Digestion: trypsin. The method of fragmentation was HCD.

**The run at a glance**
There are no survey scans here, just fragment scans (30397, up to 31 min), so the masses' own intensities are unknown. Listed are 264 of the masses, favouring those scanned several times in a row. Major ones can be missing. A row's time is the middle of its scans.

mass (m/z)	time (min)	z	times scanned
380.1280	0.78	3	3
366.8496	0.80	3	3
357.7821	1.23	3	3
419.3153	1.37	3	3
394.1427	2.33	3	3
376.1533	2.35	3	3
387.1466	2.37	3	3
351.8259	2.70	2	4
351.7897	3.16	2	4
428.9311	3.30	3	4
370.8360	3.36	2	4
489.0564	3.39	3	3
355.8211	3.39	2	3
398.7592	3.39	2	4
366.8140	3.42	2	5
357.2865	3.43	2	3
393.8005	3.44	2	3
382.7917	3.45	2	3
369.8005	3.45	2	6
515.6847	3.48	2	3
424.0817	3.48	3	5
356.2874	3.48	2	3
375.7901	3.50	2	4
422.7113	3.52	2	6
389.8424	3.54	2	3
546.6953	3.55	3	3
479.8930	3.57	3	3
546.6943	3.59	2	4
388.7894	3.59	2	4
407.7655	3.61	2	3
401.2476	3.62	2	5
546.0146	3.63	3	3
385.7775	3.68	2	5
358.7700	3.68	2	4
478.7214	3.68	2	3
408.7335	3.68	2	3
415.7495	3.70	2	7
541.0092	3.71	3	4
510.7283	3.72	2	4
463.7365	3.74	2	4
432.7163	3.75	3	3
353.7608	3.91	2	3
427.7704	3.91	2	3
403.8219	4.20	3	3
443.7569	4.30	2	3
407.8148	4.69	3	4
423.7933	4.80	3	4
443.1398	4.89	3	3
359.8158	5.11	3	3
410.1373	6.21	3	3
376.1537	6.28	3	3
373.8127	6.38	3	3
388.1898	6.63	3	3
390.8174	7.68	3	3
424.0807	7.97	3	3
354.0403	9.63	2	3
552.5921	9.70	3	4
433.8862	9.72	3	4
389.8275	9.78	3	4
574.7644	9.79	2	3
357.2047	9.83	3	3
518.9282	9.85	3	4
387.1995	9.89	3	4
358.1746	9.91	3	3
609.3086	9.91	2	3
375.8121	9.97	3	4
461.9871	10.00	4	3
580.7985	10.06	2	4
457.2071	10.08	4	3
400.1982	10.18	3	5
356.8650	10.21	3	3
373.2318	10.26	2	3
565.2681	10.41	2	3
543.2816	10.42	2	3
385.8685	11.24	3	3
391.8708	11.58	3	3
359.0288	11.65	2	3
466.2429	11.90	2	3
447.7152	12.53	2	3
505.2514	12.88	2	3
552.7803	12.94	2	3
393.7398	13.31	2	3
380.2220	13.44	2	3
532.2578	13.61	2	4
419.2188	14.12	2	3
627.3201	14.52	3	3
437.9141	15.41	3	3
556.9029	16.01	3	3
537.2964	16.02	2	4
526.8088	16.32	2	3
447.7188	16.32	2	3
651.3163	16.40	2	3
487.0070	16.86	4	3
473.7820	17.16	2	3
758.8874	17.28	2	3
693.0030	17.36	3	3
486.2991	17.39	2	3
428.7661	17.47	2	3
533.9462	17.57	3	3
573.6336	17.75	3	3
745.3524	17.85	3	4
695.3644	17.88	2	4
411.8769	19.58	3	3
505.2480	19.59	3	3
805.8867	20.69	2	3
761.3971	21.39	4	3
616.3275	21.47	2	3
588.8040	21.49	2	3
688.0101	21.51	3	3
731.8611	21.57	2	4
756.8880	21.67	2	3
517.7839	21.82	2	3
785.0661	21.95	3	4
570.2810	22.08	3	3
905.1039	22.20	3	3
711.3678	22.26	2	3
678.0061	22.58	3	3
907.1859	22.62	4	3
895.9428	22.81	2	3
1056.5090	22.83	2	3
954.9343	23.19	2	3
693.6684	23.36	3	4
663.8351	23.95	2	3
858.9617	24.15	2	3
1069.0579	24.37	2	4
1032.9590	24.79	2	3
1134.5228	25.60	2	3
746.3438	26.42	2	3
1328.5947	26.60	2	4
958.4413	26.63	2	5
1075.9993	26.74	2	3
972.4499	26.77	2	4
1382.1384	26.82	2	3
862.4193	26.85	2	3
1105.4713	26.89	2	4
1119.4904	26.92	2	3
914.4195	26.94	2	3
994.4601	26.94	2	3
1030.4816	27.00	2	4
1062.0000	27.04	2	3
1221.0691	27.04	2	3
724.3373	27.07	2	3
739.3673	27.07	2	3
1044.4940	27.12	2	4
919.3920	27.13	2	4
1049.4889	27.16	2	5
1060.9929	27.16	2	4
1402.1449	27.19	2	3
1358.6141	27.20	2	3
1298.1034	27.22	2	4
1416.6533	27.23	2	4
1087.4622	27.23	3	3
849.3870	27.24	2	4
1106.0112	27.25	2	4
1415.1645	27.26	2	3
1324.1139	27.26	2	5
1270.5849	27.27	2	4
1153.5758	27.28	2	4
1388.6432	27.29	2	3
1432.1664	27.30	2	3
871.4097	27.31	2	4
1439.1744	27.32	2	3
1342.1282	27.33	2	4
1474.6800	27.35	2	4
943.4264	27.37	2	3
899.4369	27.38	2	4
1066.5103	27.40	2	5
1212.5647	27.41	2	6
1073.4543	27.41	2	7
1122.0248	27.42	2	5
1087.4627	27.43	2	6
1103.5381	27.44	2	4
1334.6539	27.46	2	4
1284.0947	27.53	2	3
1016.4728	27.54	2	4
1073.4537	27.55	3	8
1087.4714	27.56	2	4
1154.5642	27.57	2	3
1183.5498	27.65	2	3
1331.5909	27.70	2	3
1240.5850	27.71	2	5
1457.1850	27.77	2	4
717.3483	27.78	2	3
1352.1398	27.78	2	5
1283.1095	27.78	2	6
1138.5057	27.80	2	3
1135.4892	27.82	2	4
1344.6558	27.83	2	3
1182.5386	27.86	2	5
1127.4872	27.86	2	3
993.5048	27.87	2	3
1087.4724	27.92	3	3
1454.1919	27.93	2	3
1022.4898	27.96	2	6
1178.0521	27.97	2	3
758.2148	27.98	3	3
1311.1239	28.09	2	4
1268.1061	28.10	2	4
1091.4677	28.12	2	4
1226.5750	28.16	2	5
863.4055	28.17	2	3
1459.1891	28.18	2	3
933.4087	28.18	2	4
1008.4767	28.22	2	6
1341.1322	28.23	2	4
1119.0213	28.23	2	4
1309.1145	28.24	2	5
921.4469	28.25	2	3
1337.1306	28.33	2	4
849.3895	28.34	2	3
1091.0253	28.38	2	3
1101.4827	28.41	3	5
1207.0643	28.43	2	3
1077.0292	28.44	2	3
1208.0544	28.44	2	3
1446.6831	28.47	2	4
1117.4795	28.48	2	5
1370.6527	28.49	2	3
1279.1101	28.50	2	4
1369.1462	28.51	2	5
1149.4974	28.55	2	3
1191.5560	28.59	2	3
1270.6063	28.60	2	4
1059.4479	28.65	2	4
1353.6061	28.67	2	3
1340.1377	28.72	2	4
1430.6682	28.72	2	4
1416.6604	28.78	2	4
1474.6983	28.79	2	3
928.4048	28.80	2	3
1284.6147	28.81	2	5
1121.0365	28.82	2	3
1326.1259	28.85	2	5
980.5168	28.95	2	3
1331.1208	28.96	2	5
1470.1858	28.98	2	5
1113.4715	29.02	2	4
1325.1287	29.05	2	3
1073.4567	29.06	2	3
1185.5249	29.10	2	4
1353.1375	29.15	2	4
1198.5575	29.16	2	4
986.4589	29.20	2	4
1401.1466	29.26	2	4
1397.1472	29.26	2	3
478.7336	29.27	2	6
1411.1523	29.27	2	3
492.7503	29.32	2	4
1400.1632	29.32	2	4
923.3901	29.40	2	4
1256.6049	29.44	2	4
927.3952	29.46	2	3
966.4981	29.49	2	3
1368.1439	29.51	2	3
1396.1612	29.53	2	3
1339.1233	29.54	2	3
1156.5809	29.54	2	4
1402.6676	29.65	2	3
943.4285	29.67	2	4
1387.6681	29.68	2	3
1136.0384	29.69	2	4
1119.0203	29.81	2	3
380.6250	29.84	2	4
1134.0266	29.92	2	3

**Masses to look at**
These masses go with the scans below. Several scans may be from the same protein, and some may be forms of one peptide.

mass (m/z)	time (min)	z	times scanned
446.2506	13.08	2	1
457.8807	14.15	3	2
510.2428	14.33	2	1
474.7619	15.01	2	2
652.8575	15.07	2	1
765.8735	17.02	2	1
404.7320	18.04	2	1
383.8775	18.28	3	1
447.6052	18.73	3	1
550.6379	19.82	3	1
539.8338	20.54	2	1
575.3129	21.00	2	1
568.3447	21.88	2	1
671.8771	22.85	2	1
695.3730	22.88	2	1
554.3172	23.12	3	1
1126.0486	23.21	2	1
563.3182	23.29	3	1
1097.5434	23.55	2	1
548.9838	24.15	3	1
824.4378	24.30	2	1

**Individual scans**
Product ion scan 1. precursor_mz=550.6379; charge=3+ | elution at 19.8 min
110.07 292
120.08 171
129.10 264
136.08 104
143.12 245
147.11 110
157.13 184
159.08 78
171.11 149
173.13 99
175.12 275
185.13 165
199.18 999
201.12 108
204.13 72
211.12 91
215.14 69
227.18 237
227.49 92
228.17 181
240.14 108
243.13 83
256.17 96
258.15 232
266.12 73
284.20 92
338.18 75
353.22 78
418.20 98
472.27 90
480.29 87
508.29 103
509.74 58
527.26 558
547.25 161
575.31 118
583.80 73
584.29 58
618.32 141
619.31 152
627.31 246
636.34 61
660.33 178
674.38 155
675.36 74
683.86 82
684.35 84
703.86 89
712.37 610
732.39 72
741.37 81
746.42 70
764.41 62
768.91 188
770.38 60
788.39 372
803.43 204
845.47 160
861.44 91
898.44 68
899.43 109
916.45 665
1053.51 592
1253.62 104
Peak assignments:
ion	m/z
Imm-H	110.07
internal-LG-CO	143.12
internal-LG	171.11
internal-IS-CO	173.13
y1	175.12
a2	199.18
internal-IS	201.12
internal-IE-CO	215.14
b2	227.18
internal-GIS-H2O	240.14
internal-IE	243.13
internal-GIS	258.15
internal-HQ	266.12
b3	284.20
internal-SIH	338.18
y3	418.20
y8^2	527.26
y4	547.25
y9^2	583.80
y10^2	627.31
y5	660.33
y11^2	683.86
y12-NH3^2	703.86
y12^2	712.37
y13^2	768.91
y6-H2O	770.38
y6	788.39
y7-H2O	898.44
y7-NH3	899.43
y7	916.45
y8	1053.51
y10	1253.62
Peptide matches:
* LLGISIHQQIENER | almost certain, 99%

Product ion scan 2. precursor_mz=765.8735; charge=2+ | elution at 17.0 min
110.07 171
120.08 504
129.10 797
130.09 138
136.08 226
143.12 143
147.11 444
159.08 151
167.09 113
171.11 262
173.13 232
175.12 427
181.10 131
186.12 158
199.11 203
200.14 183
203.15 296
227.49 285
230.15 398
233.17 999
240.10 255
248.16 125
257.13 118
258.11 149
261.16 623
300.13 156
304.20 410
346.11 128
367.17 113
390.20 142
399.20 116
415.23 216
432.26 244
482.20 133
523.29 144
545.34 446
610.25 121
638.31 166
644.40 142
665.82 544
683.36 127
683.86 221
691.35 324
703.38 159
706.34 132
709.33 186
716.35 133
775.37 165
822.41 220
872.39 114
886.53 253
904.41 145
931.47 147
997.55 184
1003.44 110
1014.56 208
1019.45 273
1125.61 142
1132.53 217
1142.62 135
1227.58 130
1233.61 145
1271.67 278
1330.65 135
Peak assignments:
ion	m/z
Imm-H	110.07
Imm-F	120.08
y1-H2O	129.10
y1-NH3	130.09
y1	147.11
a2	173.13
y2-H2O	230.15
y2	248.16
y4	523.29
y5	638.31
y11^2	665.82
y12^2	709.33
y6	775.37
y7	904.41
y8	1019.45
y9	1132.53
y11	1330.65
Peptide matches:
* LSPTIDEHDFQTK | almost certain, 99%

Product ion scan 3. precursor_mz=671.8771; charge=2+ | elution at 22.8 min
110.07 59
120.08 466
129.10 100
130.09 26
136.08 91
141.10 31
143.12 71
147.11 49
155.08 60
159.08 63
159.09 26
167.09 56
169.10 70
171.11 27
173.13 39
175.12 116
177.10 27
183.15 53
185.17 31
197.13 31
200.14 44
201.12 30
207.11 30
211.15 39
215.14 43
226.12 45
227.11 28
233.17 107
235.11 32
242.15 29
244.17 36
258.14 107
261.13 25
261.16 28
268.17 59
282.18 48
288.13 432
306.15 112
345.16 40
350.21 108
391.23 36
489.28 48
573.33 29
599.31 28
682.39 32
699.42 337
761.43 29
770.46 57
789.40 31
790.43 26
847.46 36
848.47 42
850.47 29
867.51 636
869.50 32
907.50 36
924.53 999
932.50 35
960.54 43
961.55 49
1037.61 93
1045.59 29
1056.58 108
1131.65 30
Peak assignments:
ion	m/z
Imm-F	120.08
internal-PA-CO	141.10
internal-IG-CO	143.12
internal-GP	155.08
b2	159.08
internal-PA	169.10
internal-IG	171.11
internal-LS-CO	173.13
y1	175.12
internal-PL-CO	183.15
internal-LS	201.12
internal-PL	211.15
internal-FI-CO	233.17
internal-FI	261.16
internal-IGP	268.17
internal-APL	282.18
b3-H2O	288.13
b3	306.15
y6^2	350.21
y4	489.28
y6-NH3	682.39
y6	699.42
y7	770.46
y8	867.51
y9-NH3	907.50
y9	924.53
y10	1037.61
Peptide matches:
* ASFIGPAPLSQVR | almost certain, 99%

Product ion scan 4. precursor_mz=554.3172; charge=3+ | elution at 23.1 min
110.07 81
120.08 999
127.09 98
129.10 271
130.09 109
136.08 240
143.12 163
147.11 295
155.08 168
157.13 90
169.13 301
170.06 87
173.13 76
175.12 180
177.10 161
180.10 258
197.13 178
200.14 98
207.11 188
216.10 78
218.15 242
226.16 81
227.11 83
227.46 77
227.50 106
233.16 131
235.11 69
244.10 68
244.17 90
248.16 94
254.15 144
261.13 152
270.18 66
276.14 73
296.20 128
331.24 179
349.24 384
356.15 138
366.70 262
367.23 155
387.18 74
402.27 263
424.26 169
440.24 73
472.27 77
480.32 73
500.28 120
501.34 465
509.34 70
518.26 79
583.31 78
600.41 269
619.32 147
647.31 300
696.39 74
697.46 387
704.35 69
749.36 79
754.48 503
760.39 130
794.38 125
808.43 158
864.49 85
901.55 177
Peak assignments:
ion	m/z
Imm-F	120.08
internal-GP-CO	127.09
y1-H2O	129.10
y1-NH3	130.09
y1	147.11
internal-GP	155.08
b2-CH4SO	197.13
y2-H2O	200.14
y2	218.15
internal-GPV	254.15
b2	261.13
internal-VVA	270.18
internal-M[Oxidation]K	276.14
internal-PVV	296.20
y3	331.24
y7^2	349.24
internal-PVVA	367.23
y4	402.27
internal-PVVAI	480.32
y5	501.34
b4	518.26
b5-CH4SO	583.31
y6	600.41
a5	619.32
b5	647.31
b6-CH4SO	696.39
y7	697.46
y8	754.48
b6	760.39
y9	901.55
Peptide matches:
* IM[Oxidation]KEEIFGPVVAIAK | almost certain, 99%

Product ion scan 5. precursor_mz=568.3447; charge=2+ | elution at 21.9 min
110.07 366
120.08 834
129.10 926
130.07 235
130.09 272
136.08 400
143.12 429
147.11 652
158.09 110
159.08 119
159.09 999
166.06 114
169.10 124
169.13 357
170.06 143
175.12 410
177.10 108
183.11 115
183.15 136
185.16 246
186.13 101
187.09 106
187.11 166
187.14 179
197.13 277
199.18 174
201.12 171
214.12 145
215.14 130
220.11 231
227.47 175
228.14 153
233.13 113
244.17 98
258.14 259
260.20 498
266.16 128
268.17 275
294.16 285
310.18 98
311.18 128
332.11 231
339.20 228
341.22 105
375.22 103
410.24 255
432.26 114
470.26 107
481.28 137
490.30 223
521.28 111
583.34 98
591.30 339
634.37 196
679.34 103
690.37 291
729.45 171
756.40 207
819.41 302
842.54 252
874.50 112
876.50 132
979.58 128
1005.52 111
Peak assignments:
ion	m/z
Imm-H	110.07
a1	129.10
y1-NH3	130.09
y1	147.11
y2	260.20
a2	266.16
b2	294.16
internal-INI	341.22
internal-NIIE	470.26
y8^2	490.30
b4	521.28
b5	634.37
y6	729.45
y7	842.54
b7	876.50
y8	979.58
Peptide matches:
* [Carbamidomethyl]-VHINIIEIK | highly likely, 85%

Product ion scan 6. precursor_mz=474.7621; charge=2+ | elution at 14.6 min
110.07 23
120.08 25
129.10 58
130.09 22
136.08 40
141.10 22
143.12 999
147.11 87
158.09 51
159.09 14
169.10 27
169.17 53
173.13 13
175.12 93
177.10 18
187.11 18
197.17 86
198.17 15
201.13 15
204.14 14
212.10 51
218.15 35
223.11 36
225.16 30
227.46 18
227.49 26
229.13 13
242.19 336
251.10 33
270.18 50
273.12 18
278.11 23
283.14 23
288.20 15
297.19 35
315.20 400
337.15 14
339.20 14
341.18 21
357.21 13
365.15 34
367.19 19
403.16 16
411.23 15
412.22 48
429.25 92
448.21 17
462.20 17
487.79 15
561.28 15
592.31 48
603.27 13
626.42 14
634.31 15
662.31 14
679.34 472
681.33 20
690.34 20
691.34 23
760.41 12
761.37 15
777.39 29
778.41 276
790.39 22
Peak assignments:
ion	m/z
y1-H2O	129.10
y1-NH3	130.09
Imm-Y	136.08
internal-PA-CO	141.10
a1	143.12
y1	147.11
internal-PA	169.10
internal-VS	187.11
y2-NH3	201.13
internal-NP	212.10
y2	218.15
internal-SY-CO	223.11
a2	242.19
internal-SY	251.10
b2	270.18
internal-YN	278.11
internal-NPA	283.14
y3-H2O	297.19
y3	315.20
b3-H2O	339.20
b3	357.21
internal-SYN	365.15
y4-NH3	412.22
y4	429.25
internal-SYNP	462.20
y5	592.31
b5	634.31
y6-NH3	662.31
y6	679.34
y7-H2O	760.41
y7-NH3	761.37
y7	778.41
Peptide matches:
* [Carbamidomethyl]-IVSYNPAK | highly likely, 85%

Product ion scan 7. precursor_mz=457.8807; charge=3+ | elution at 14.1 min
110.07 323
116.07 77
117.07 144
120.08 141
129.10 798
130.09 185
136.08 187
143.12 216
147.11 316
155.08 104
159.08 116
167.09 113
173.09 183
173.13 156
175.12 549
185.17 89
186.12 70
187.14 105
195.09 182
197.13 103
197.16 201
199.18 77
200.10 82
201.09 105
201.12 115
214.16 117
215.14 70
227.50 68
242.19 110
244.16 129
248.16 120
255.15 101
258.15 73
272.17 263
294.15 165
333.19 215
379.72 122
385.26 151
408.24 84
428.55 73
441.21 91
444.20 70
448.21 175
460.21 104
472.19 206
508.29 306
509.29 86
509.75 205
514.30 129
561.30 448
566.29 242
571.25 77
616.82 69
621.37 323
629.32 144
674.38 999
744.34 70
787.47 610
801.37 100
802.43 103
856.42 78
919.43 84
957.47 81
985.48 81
Peak assignments:
ion	m/z
Imm-H	110.07
Imm-Y	136.08
a2	167.09
y1	175.12
b2	195.09
y2-NH3	255.15
y2	272.17
y3	385.26
a5	444.20
b5	472.19
y4	514.30
b6	571.25
y5	629.32
y6	744.34
y7	801.37
Peptide matches:
* GHGGYVGDDEIPR | almost certain, 99%

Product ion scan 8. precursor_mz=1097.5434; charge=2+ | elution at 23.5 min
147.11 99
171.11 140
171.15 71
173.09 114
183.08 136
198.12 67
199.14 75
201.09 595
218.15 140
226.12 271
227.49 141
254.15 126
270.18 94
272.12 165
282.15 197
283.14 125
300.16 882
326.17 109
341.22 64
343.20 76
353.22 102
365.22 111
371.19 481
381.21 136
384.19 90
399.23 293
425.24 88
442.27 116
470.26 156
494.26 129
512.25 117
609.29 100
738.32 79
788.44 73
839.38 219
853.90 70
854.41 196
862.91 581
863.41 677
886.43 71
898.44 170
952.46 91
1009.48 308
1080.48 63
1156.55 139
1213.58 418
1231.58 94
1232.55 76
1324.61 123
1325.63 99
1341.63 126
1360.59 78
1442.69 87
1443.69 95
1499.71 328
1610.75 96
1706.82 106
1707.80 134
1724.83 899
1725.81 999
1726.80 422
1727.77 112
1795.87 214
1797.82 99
Peak assignments:
ion	m/z
y1	147.11
internal-AV	171.11
internal-VV-CO	171.15
a2	173.09
b2-H2O	183.08
internal-PQ-CO	198.12
internal-VV	199.14
b2	201.09
y2	218.15
internal-PQ	226.12
internal-AVV	270.18
b3-H2O	282.15
internal-PQG	283.14
b3	300.16
internal-AVVA	341.22
y3	365.22
b4-H2O	381.21
internal-PQGT	384.19
b4	399.23
a5	442.27
b5	470.26
y4	494.26
internal-PQGTQ	512.25
y5	609.29
y7	839.38
y16-H2O^2	853.90
y16-NH3^2	854.41
y16^2	862.91
y16^2 iso1	863.41
y17^2	898.44
y8	952.46
y9	1009.48
y10	1156.55
y11	1213.58
y12-NH3	1324.61
y12	1341.63
y13	1442.69
y13 iso1	1443.69
y14	1499.71
y15-NH3	1610.75
y16-H2O	1706.82
y16-NH3	1707.80
y16	1724.83
y17	1795.87
Peptide matches:
* EAVVAPQGTQGFGLTEDEFAK | almost certain, 99%

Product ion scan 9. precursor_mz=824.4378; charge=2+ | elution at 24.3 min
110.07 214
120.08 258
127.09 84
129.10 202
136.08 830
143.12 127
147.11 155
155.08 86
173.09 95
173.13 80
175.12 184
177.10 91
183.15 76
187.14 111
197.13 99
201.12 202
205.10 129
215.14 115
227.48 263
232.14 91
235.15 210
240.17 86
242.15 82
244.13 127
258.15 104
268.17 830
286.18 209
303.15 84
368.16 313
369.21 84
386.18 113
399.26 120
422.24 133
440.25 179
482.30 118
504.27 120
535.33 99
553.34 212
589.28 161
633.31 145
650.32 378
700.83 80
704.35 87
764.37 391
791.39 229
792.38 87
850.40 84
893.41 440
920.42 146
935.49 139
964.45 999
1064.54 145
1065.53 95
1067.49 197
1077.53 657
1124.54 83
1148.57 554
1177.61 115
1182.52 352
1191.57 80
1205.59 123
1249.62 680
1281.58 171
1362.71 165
Peak assignments:
ion	m/z
Imm-Y	136.08
b2-H2O	155.08
b2	173.09
y1	175.12
internal-TI-CO	187.14
internal-TI-H2O	197.13
internal-TI	215.14
y2	232.14
b3-H2O	268.17
b3	286.18
b4	399.26
b5-H2O	482.30
b6-H2O	553.34
y6-NH3	633.31
y6	650.32
y7	764.37
y8	893.41
y9	964.45
y10	1077.53
y11	1148.57
y12	1249.62
y13	1362.71
Peptide matches:
* ATILTAIAENPTGYGR | almost certain, 99%

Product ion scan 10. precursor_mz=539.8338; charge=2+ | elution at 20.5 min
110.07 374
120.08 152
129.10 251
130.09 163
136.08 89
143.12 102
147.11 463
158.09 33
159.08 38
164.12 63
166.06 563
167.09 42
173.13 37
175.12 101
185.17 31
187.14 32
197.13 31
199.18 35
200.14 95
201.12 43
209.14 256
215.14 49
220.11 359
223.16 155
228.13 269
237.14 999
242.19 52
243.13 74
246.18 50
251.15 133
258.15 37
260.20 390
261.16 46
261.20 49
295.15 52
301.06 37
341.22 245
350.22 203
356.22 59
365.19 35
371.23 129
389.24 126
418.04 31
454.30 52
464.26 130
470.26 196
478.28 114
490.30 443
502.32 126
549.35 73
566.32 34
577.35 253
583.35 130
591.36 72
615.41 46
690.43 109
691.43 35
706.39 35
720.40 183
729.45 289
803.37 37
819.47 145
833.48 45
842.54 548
Against scan 5, this peptide measures about 57.02 Da lighter. The peaks in common include that scan's y1, y2, y6, y7 and y8^2. Moved by the same mass: that scan's b2 to 237.14, b4 to 464.26, b5 to 577.35, b7 to 819.47.
Peak assignments:
ion	m/z
Imm-H	110.07
y1-H2O	129.10
y1-NH3	130.09
y1	147.11
internal-IN-CO	200.14
a2	209.14
internal-IE-CO	215.14
internal-HI-CO	223.16
internal-IN	228.13
b2	237.14
y2-H2O	242.19
internal-IE	243.13
internal-HI	251.15
y2	260.20
internal-INI	341.22
b3	350.22
y6-H2O^2	356.22
internal-HIN	365.19
y3-H2O	371.23
y3	389.24
internal-INII	454.30
b4	464.26
internal-NIIE	470.26
internal-HINI	478.28
y8^2	490.30
y4	502.32
a5	549.35
b5	577.35
y5	615.41
b6	690.43
y6	729.45
b7	819.47
y7	842.54
Peptide matches:
* VHINIIEIK | almost certain, 99%

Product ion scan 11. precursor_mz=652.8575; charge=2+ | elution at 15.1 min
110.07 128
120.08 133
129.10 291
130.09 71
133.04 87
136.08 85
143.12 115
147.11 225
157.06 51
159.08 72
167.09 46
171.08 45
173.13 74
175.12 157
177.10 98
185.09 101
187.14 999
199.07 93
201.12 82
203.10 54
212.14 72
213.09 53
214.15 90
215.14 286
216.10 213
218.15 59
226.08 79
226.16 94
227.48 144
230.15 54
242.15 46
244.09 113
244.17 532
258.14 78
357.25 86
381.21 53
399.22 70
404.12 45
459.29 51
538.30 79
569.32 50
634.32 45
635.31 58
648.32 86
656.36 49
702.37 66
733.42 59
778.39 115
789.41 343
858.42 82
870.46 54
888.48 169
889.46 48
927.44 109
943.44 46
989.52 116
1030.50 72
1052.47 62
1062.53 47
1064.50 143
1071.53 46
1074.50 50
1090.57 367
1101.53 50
Peak assignments:
ion	m/z
y1-H2O	129.10
y1-NH3	130.09
y1	147.11
a2	187.14
y2-NH3	201.12
b2	215.14
y2	218.15
b4-H2O	399.22
y4	459.29
y6	702.37
y7	789.41
y8-H2O	870.46
y8	888.48
y9	989.52
y10	1090.57
Peptide matches:
* TITTVSNEQLAK | almost certain, 99%

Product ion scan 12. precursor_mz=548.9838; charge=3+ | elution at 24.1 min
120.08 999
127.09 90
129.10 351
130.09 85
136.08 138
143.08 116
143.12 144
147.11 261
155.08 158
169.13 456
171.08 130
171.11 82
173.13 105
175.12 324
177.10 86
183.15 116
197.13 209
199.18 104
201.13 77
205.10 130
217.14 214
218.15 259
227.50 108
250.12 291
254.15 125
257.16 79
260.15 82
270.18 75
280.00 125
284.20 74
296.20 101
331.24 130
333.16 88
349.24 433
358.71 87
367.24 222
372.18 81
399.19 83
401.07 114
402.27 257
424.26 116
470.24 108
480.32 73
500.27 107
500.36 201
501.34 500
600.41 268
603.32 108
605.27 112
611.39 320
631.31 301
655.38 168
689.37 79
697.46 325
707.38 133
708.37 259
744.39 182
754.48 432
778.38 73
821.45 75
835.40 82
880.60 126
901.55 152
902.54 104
Against scan 4, the neutral mass is about 16.00 Da lighter. Recurring here: that scan's y3, y4, y5, y6, y7, y7^2, y8 and y9. Moved by the same mass: scan 4's b5 to 631.31, b6 to 744.39.
Peak assignments:
ion	m/z
Imm-F	120.08
internal-GP-CO	127.09
y1-H2O	129.10
y1-NH3	130.09
internal-VA-CO	143.12
y1	147.11
internal-GP	155.08
internal-PV-CO	169.13
internal-VA	171.11
internal-FG-CO	177.10
internal-PV	197.13
y2-NH3	201.13
internal-FG	205.10
a2	217.14
y2	218.15
internal-GPV	254.15
internal-MK	260.15
internal-VVA	270.18
internal-VAI	284.20
internal-PVV	296.20
y3	331.24
y7^2	349.24
internal-PVVA	367.24
internal-EEI	372.18
y4	402.27
internal-PVVAI	480.32
internal-KEEI	500.27
y5	501.34
y6	600.41
a5	603.32
b5	631.31
y7	697.46
b6	744.39
y8	754.48
y9	901.55
Peptide matches:
* IMKEEIFGPVVAIAK | almost certain, 99%

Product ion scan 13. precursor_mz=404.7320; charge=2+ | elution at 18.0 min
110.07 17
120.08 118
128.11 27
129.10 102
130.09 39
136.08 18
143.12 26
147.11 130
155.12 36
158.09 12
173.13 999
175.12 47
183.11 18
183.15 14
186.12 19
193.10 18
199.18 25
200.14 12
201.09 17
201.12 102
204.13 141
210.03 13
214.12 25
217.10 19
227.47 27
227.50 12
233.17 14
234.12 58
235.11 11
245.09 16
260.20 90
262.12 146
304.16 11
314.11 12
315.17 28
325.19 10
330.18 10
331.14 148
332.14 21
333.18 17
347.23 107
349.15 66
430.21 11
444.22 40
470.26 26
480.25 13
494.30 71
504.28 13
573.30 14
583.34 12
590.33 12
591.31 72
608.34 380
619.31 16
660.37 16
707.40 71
Peak assignments:
ion	m/z
Imm-F	120.08
y1-H2O	129.10
y1-NH3	130.09
y1	147.11
a2	173.13
b2-H2O	183.11
b2	201.12
internal-FS-H2O	217.10
internal-NF-CO	234.12
internal-FS	235.11
y2	260.20
internal-NF	262.12
b3	315.17
internal-NFS-H2O	331.14
y3	347.23
internal-NFS	349.15
b4-H2O	444.22
y4	494.30
y5-H2O	590.33
y5-NH3	591.31
y5	608.34
y6	707.40
Peptide matches:
* TVNFSIK | highly likely, 95%

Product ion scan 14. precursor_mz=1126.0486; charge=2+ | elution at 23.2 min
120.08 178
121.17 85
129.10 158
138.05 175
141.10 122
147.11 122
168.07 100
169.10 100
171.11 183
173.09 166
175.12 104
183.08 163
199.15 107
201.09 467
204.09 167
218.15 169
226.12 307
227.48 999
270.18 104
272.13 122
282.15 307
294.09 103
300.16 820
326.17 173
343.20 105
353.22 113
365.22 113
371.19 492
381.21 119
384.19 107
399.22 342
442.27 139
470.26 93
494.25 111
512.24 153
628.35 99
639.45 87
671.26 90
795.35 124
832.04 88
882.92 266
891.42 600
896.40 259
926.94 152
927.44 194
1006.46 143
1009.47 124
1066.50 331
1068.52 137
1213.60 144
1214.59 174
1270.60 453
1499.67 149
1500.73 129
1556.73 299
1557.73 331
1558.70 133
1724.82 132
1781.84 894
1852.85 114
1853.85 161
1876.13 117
Peak assignments:
ion	m/z
Imm-F	120.08
y1-H2O	129.10
internal-AP-CO	141.10
y1	147.11
internal-AP	169.10
internal-AV	171.11
a2	173.09
b2-H2O	183.08
b2	201.09
y2	218.15
b3-H2O	282.15
b3	300.16
y3	365.22
b4-H2O	381.21
internal-PQGT	384.19
b4	399.22
b5	470.26
y4	494.25
internal-PQGTQ	512.24
y6	795.35
y16-NH3^2	882.92
y16^2	891.42
y7	896.40
y17^2	926.94
y17^2 iso1	927.44
y8	1009.47
y9	1066.50
y11	1270.60
y14	1556.73
y14 iso1	1557.73
y16	1781.84
y17	1852.85
y17 iso1	1853.85
Peptide matches:
* EAVVAPQGTQGFGLTED[Carbamidomethyl]EFAK | about even, 45%
* EAVVAPQGTQGFGLTE[Carbamidomethyl]DEFAK | less likely, 25%
Same sequence; the site is what is uncertain.

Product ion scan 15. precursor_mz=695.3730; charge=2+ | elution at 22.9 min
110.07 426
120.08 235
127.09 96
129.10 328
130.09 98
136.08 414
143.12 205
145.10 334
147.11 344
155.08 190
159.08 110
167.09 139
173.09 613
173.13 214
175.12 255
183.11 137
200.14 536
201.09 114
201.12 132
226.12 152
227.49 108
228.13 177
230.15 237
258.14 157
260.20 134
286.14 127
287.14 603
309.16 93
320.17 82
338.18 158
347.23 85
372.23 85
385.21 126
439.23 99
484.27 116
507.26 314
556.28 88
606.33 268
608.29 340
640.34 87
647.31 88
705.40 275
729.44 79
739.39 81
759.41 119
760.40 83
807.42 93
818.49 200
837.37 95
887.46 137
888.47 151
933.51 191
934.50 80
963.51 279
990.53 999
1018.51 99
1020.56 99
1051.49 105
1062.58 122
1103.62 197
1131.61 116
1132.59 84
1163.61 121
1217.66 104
Peak assignments:
ion	m/z
y1-H2O	129.10
y1-NH3	130.09
a2	145.10
y1	147.11
b2-H2O	155.08
b2	173.09
internal-IGD	286.14
b3	287.14
y3	347.23
internal-GDIV	385.21
b5-H2O	439.23
y4	507.26
y5	606.33
y6	705.40
y7	818.49
y8	933.51
y9	990.53
y10	1103.62
y11	1217.66
Peptide matches:
* TANIGDIVVC[Carbamidomethyl]TVK | almost certain, 99%

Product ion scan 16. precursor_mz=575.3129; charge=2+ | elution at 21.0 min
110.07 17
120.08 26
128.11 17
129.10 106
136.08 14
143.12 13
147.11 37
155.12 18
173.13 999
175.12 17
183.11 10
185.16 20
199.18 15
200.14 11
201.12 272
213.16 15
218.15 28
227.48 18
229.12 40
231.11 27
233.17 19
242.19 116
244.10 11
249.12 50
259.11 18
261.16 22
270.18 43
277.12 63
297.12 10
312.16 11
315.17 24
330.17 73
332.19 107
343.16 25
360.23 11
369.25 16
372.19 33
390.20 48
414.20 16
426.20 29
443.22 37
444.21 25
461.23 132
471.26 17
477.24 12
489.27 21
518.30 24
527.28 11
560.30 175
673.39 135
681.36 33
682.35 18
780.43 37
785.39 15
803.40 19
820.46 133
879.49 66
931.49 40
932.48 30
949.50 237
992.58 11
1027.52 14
Peak assignments:
ion	m/z
Imm-F	120.08
y1-H2O	129.10
y1	147.11
a2	173.13
b2-H2O	183.11
internal-LV-CO	185.16
b2	201.12
internal-LV	213.16
y2	218.15
internal-VE	229.12
internal-FL-CO	233.17
internal-EF-CO	249.12
internal-EF-H2O	259.11
internal-FL	261.16
internal-EF	277.12
b3-H2O	312.16
y3-NH3	315.17
b3	330.17
y3	332.19
internal-VEN	343.16
internal-FLV	360.23
internal-EFL-H2O	372.19
internal-EFL	390.20
internal-VENA	414.20
y4-H2O	443.22
y4-NH3	444.21
y4	461.23
b4	477.24
internal-VEFL	489.27
y5	560.30
y6	673.39
y7	820.46
y8-H2O	931.49
b8	932.48
y8	949.50
Peptide matches:
* TVEFLVENAK | almost certain, 99%

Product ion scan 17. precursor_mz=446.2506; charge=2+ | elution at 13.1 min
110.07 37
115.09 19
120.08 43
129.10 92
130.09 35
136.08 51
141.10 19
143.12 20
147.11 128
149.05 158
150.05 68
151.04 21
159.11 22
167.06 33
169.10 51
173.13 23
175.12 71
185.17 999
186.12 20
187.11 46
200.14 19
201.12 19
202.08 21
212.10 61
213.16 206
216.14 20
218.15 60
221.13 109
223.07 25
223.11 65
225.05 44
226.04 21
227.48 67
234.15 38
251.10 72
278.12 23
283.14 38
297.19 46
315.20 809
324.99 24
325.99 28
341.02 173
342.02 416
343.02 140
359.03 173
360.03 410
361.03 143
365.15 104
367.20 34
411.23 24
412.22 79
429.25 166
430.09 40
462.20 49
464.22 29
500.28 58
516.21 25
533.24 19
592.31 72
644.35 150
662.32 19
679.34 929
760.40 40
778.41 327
Relative to scan 6, this peptide measures about 57.02 Da lighter. The peaks in common include scan 6's y1, y2, y3, y4, y5, y6 and y7. Moved by the same mass: scan 6's b2 to 213.16.
Peak assignments:
ion	m/z
y1-H2O	129.10
y1-NH3	130.09
Imm-Y	136.08
internal-PA-CO	141.10
y1	147.11
internal-VS-CO	159.11
internal-PA	169.10
a2	185.17
internal-VS	187.11
y2-H2O	200.14
y2-NH3	201.12
internal-NP	212.10
b2	213.16
y2	218.15
internal-SY-CO	223.11
internal-SY	251.10
internal-YN	278.12
internal-NPA	283.14
y3-H2O	297.19
y3	315.20
internal-SYN	365.15
y4-H2O	411.23
y4-NH3	412.22
y4	429.25
internal-SYNP	462.20
internal-VSYN	464.22
y5	592.31
y6-NH3	662.32
y6	679.34
y7-H2O	760.40
y7	778.41
Peptide matches:
* IVSYNPAK | almost certain, 99%

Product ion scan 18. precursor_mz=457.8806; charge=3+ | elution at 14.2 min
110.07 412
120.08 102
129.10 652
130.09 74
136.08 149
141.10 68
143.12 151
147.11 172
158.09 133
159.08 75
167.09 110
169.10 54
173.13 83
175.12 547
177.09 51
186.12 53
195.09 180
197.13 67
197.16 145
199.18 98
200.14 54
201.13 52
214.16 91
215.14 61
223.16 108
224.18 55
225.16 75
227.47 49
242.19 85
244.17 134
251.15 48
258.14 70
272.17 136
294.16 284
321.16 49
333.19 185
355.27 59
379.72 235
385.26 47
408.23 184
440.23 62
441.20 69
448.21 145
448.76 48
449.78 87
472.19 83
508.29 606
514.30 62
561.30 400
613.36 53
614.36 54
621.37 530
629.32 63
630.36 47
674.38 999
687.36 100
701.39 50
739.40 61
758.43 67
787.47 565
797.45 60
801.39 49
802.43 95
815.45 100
Same precursor as scan 7 and at about the same time. Shared peaks include scan 7's b2, b5, y1, y2, y3, y4, y5 and y7.
Peak assignments:
ion	m/z
Imm-H	110.07
Imm-Y	136.08
y1-NH3	158.09
a2	167.09
y1	175.12
b2	195.09
y2	272.17
y3	385.26
b5	472.19
y4	514.30
y5	629.32
y7	801.39
Peptide matches:
* GHGGYVGDDEIPR | almost certain, 99%

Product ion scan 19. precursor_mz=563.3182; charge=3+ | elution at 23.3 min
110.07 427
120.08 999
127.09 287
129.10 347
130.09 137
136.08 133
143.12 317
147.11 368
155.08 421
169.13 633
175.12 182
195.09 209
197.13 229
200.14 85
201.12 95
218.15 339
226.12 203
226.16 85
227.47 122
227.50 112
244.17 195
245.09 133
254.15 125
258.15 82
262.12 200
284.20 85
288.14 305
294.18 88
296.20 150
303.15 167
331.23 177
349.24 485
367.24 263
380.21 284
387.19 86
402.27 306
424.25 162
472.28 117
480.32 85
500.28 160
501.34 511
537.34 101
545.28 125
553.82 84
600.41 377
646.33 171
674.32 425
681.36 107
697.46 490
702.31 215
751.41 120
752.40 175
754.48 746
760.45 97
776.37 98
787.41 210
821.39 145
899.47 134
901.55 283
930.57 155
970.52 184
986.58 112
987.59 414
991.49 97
Against scan 12, this peptide measures about 43.00 Da heavier. The peaks in common include scan 12's y3, y4, y5, y6, y7, y7^2, y8 and y9. Shifted by that mass: scan 12's b5 to 674.32, b6 to 787.41.
Peak assignments:
ion	m/z
Imm-F	120.08
internal-GP-CO	127.09
a1	129.10
y1-NH3	130.09
y1	147.11
internal-GP	155.08
internal-PV-CO	169.13
internal-PV	197.13
y2-H2O	200.14
y2-NH3	201.12
y2	218.15
internal-GPV	254.15
internal-KE	258.15
internal-VAI	284.20
b2	288.14
internal-PVV	296.20
y3	331.23
y7^2	349.24
internal-PVVA	367.24
internal-KEE	387.19
y4	402.27
internal-PVVAI	480.32
y5	501.34
b4	545.28
y6	600.41
a5	646.33
b5	674.32
y7	697.46
y8	754.48
b6	787.41
y9	901.55
b8	991.49
Peptide matches:
* [Carbamyl]-IMKEEIFGPVVAIAK | highly likely, 85%

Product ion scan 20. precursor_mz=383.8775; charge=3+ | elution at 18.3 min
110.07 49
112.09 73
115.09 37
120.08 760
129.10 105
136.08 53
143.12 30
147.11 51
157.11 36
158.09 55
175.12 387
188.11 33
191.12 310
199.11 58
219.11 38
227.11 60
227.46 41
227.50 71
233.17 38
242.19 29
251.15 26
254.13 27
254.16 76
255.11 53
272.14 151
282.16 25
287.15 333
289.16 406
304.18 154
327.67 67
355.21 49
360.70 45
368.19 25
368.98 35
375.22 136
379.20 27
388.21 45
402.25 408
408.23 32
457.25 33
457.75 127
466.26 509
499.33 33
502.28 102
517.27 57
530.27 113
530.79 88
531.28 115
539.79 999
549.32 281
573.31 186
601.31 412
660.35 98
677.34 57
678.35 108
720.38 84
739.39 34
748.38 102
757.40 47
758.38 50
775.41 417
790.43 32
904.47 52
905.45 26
Peak assignments:
ion	m/z
Imm-R-NH3	112.09
Imm-F	120.08
y1-H2O	157.11
y1-NH3	158.09
y1	175.12
b3^2	188.11
a2	191.12
b2	219.11
internal-RP	254.16
y2-NH3	272.14
y2	289.16
internal-FR	304.18
b3	375.22
y6-H2O^2	379.20
y6^2	388.21
y3	402.25
y7-H2O^2	457.25
y7-NH3^2	457.75
y7^2	466.26
internal-FRPE	530.27
y8-H2O^2	530.79
y8-NH3^2	531.28
y8^2	539.79
y4	549.32
a5	573.31
b5	601.31
y5-H2O	660.35
y5	678.35
a6	720.38
b6	748.38
y6-H2O	757.40
y6-NH3	758.38
y6	775.41
Peptide matches:
* AFRPEFLNR | almost certain, 99%

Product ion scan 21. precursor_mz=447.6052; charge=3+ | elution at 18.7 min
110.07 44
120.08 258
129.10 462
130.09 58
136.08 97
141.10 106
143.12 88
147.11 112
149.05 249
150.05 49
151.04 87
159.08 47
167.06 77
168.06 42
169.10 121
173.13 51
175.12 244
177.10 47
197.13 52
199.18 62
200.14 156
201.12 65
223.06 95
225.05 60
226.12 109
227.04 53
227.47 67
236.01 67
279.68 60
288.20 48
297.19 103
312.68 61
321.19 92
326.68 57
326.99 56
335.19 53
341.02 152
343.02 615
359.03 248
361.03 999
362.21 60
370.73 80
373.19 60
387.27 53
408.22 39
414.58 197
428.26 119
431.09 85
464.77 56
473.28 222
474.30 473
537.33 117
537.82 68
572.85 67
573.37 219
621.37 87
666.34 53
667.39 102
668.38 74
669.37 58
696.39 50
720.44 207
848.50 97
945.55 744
Peak assignments:
ion	m/z
Imm-F	120.08
y1	175.12
b2	197.13
y2	288.20
internal-PAK	297.19
internal-PQF	373.19
y3	387.27
y11^3	414.58
y8-NH3^2	464.77
y8^2	473.28
y4	474.30
y9^2	537.33
y10^2	572.85
y5	573.37
b6	621.37
internal-PAKPQF	669.37
y6	720.44
y7	848.50
y8	945.55
Peptide matches:
* VPAKPQFVSVIR | almost certain, 99%

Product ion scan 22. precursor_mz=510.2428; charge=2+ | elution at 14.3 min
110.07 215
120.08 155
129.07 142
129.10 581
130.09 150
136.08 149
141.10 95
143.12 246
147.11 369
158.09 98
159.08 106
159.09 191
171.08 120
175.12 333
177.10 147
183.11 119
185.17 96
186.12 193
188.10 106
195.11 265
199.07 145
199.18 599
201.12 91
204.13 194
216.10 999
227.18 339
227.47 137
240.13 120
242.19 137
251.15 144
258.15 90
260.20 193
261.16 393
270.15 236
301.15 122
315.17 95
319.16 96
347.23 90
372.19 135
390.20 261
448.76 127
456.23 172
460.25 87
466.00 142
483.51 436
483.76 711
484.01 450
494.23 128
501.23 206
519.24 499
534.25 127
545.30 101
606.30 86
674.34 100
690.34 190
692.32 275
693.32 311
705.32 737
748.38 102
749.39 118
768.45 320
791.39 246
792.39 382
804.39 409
Peak assignments:
ion	m/z
y1-H2O	129.10
y1-NH3	130.09
y1	147.11
Imm-W	159.09
y2-H2O	186.12
a2	188.10
b2-NH3	199.07
y2	204.13
b2	216.10
y3	261.16
b3	315.17
y4-H2O	372.19
y4	390.20
y5	519.24
y6	705.32
y7	804.39
Peptide matches:
* TNVWEEGGK | almost certain, 99%

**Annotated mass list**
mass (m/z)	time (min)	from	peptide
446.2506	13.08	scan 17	IVSYNPAK
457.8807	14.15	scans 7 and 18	GHGGYVGDDEIPR
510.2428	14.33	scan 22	TNVWEEGGK
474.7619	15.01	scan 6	[Carbamidomethyl]-IVSYNPAK
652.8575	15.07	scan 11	TITTVSNEQLAK
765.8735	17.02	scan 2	LSPTIDEHDFQTK
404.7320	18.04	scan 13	TVNFSIK
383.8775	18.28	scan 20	AFRPEFLNR
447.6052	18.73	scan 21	VPAKPQFVSVIR
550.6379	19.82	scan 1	LLGISIHQQIENER
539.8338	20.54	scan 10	VHINIIEIK
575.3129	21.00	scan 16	TVEFLVENAK
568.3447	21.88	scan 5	[Carbamidomethyl]-VHINIIEIK
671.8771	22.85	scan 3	ASFIGPAPLSQVR
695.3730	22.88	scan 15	TANIGDIVVC[Carbamidomethyl]TVK
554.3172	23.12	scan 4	IM[Oxidation]KEEIFGPVVAIAK
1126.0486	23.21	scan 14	EAVVAPQGTQGFGLTED[Carbamidomethyl]EFAK (only a guess)
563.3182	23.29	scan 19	[Carbamyl]-IMKEEIFGPVVAIAK
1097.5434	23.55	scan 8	EAVVAPQGTQGFGLTEDEFAK
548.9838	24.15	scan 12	IMKEEIFGPVVAIAK
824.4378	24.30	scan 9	ATILTAIAENPTGYGR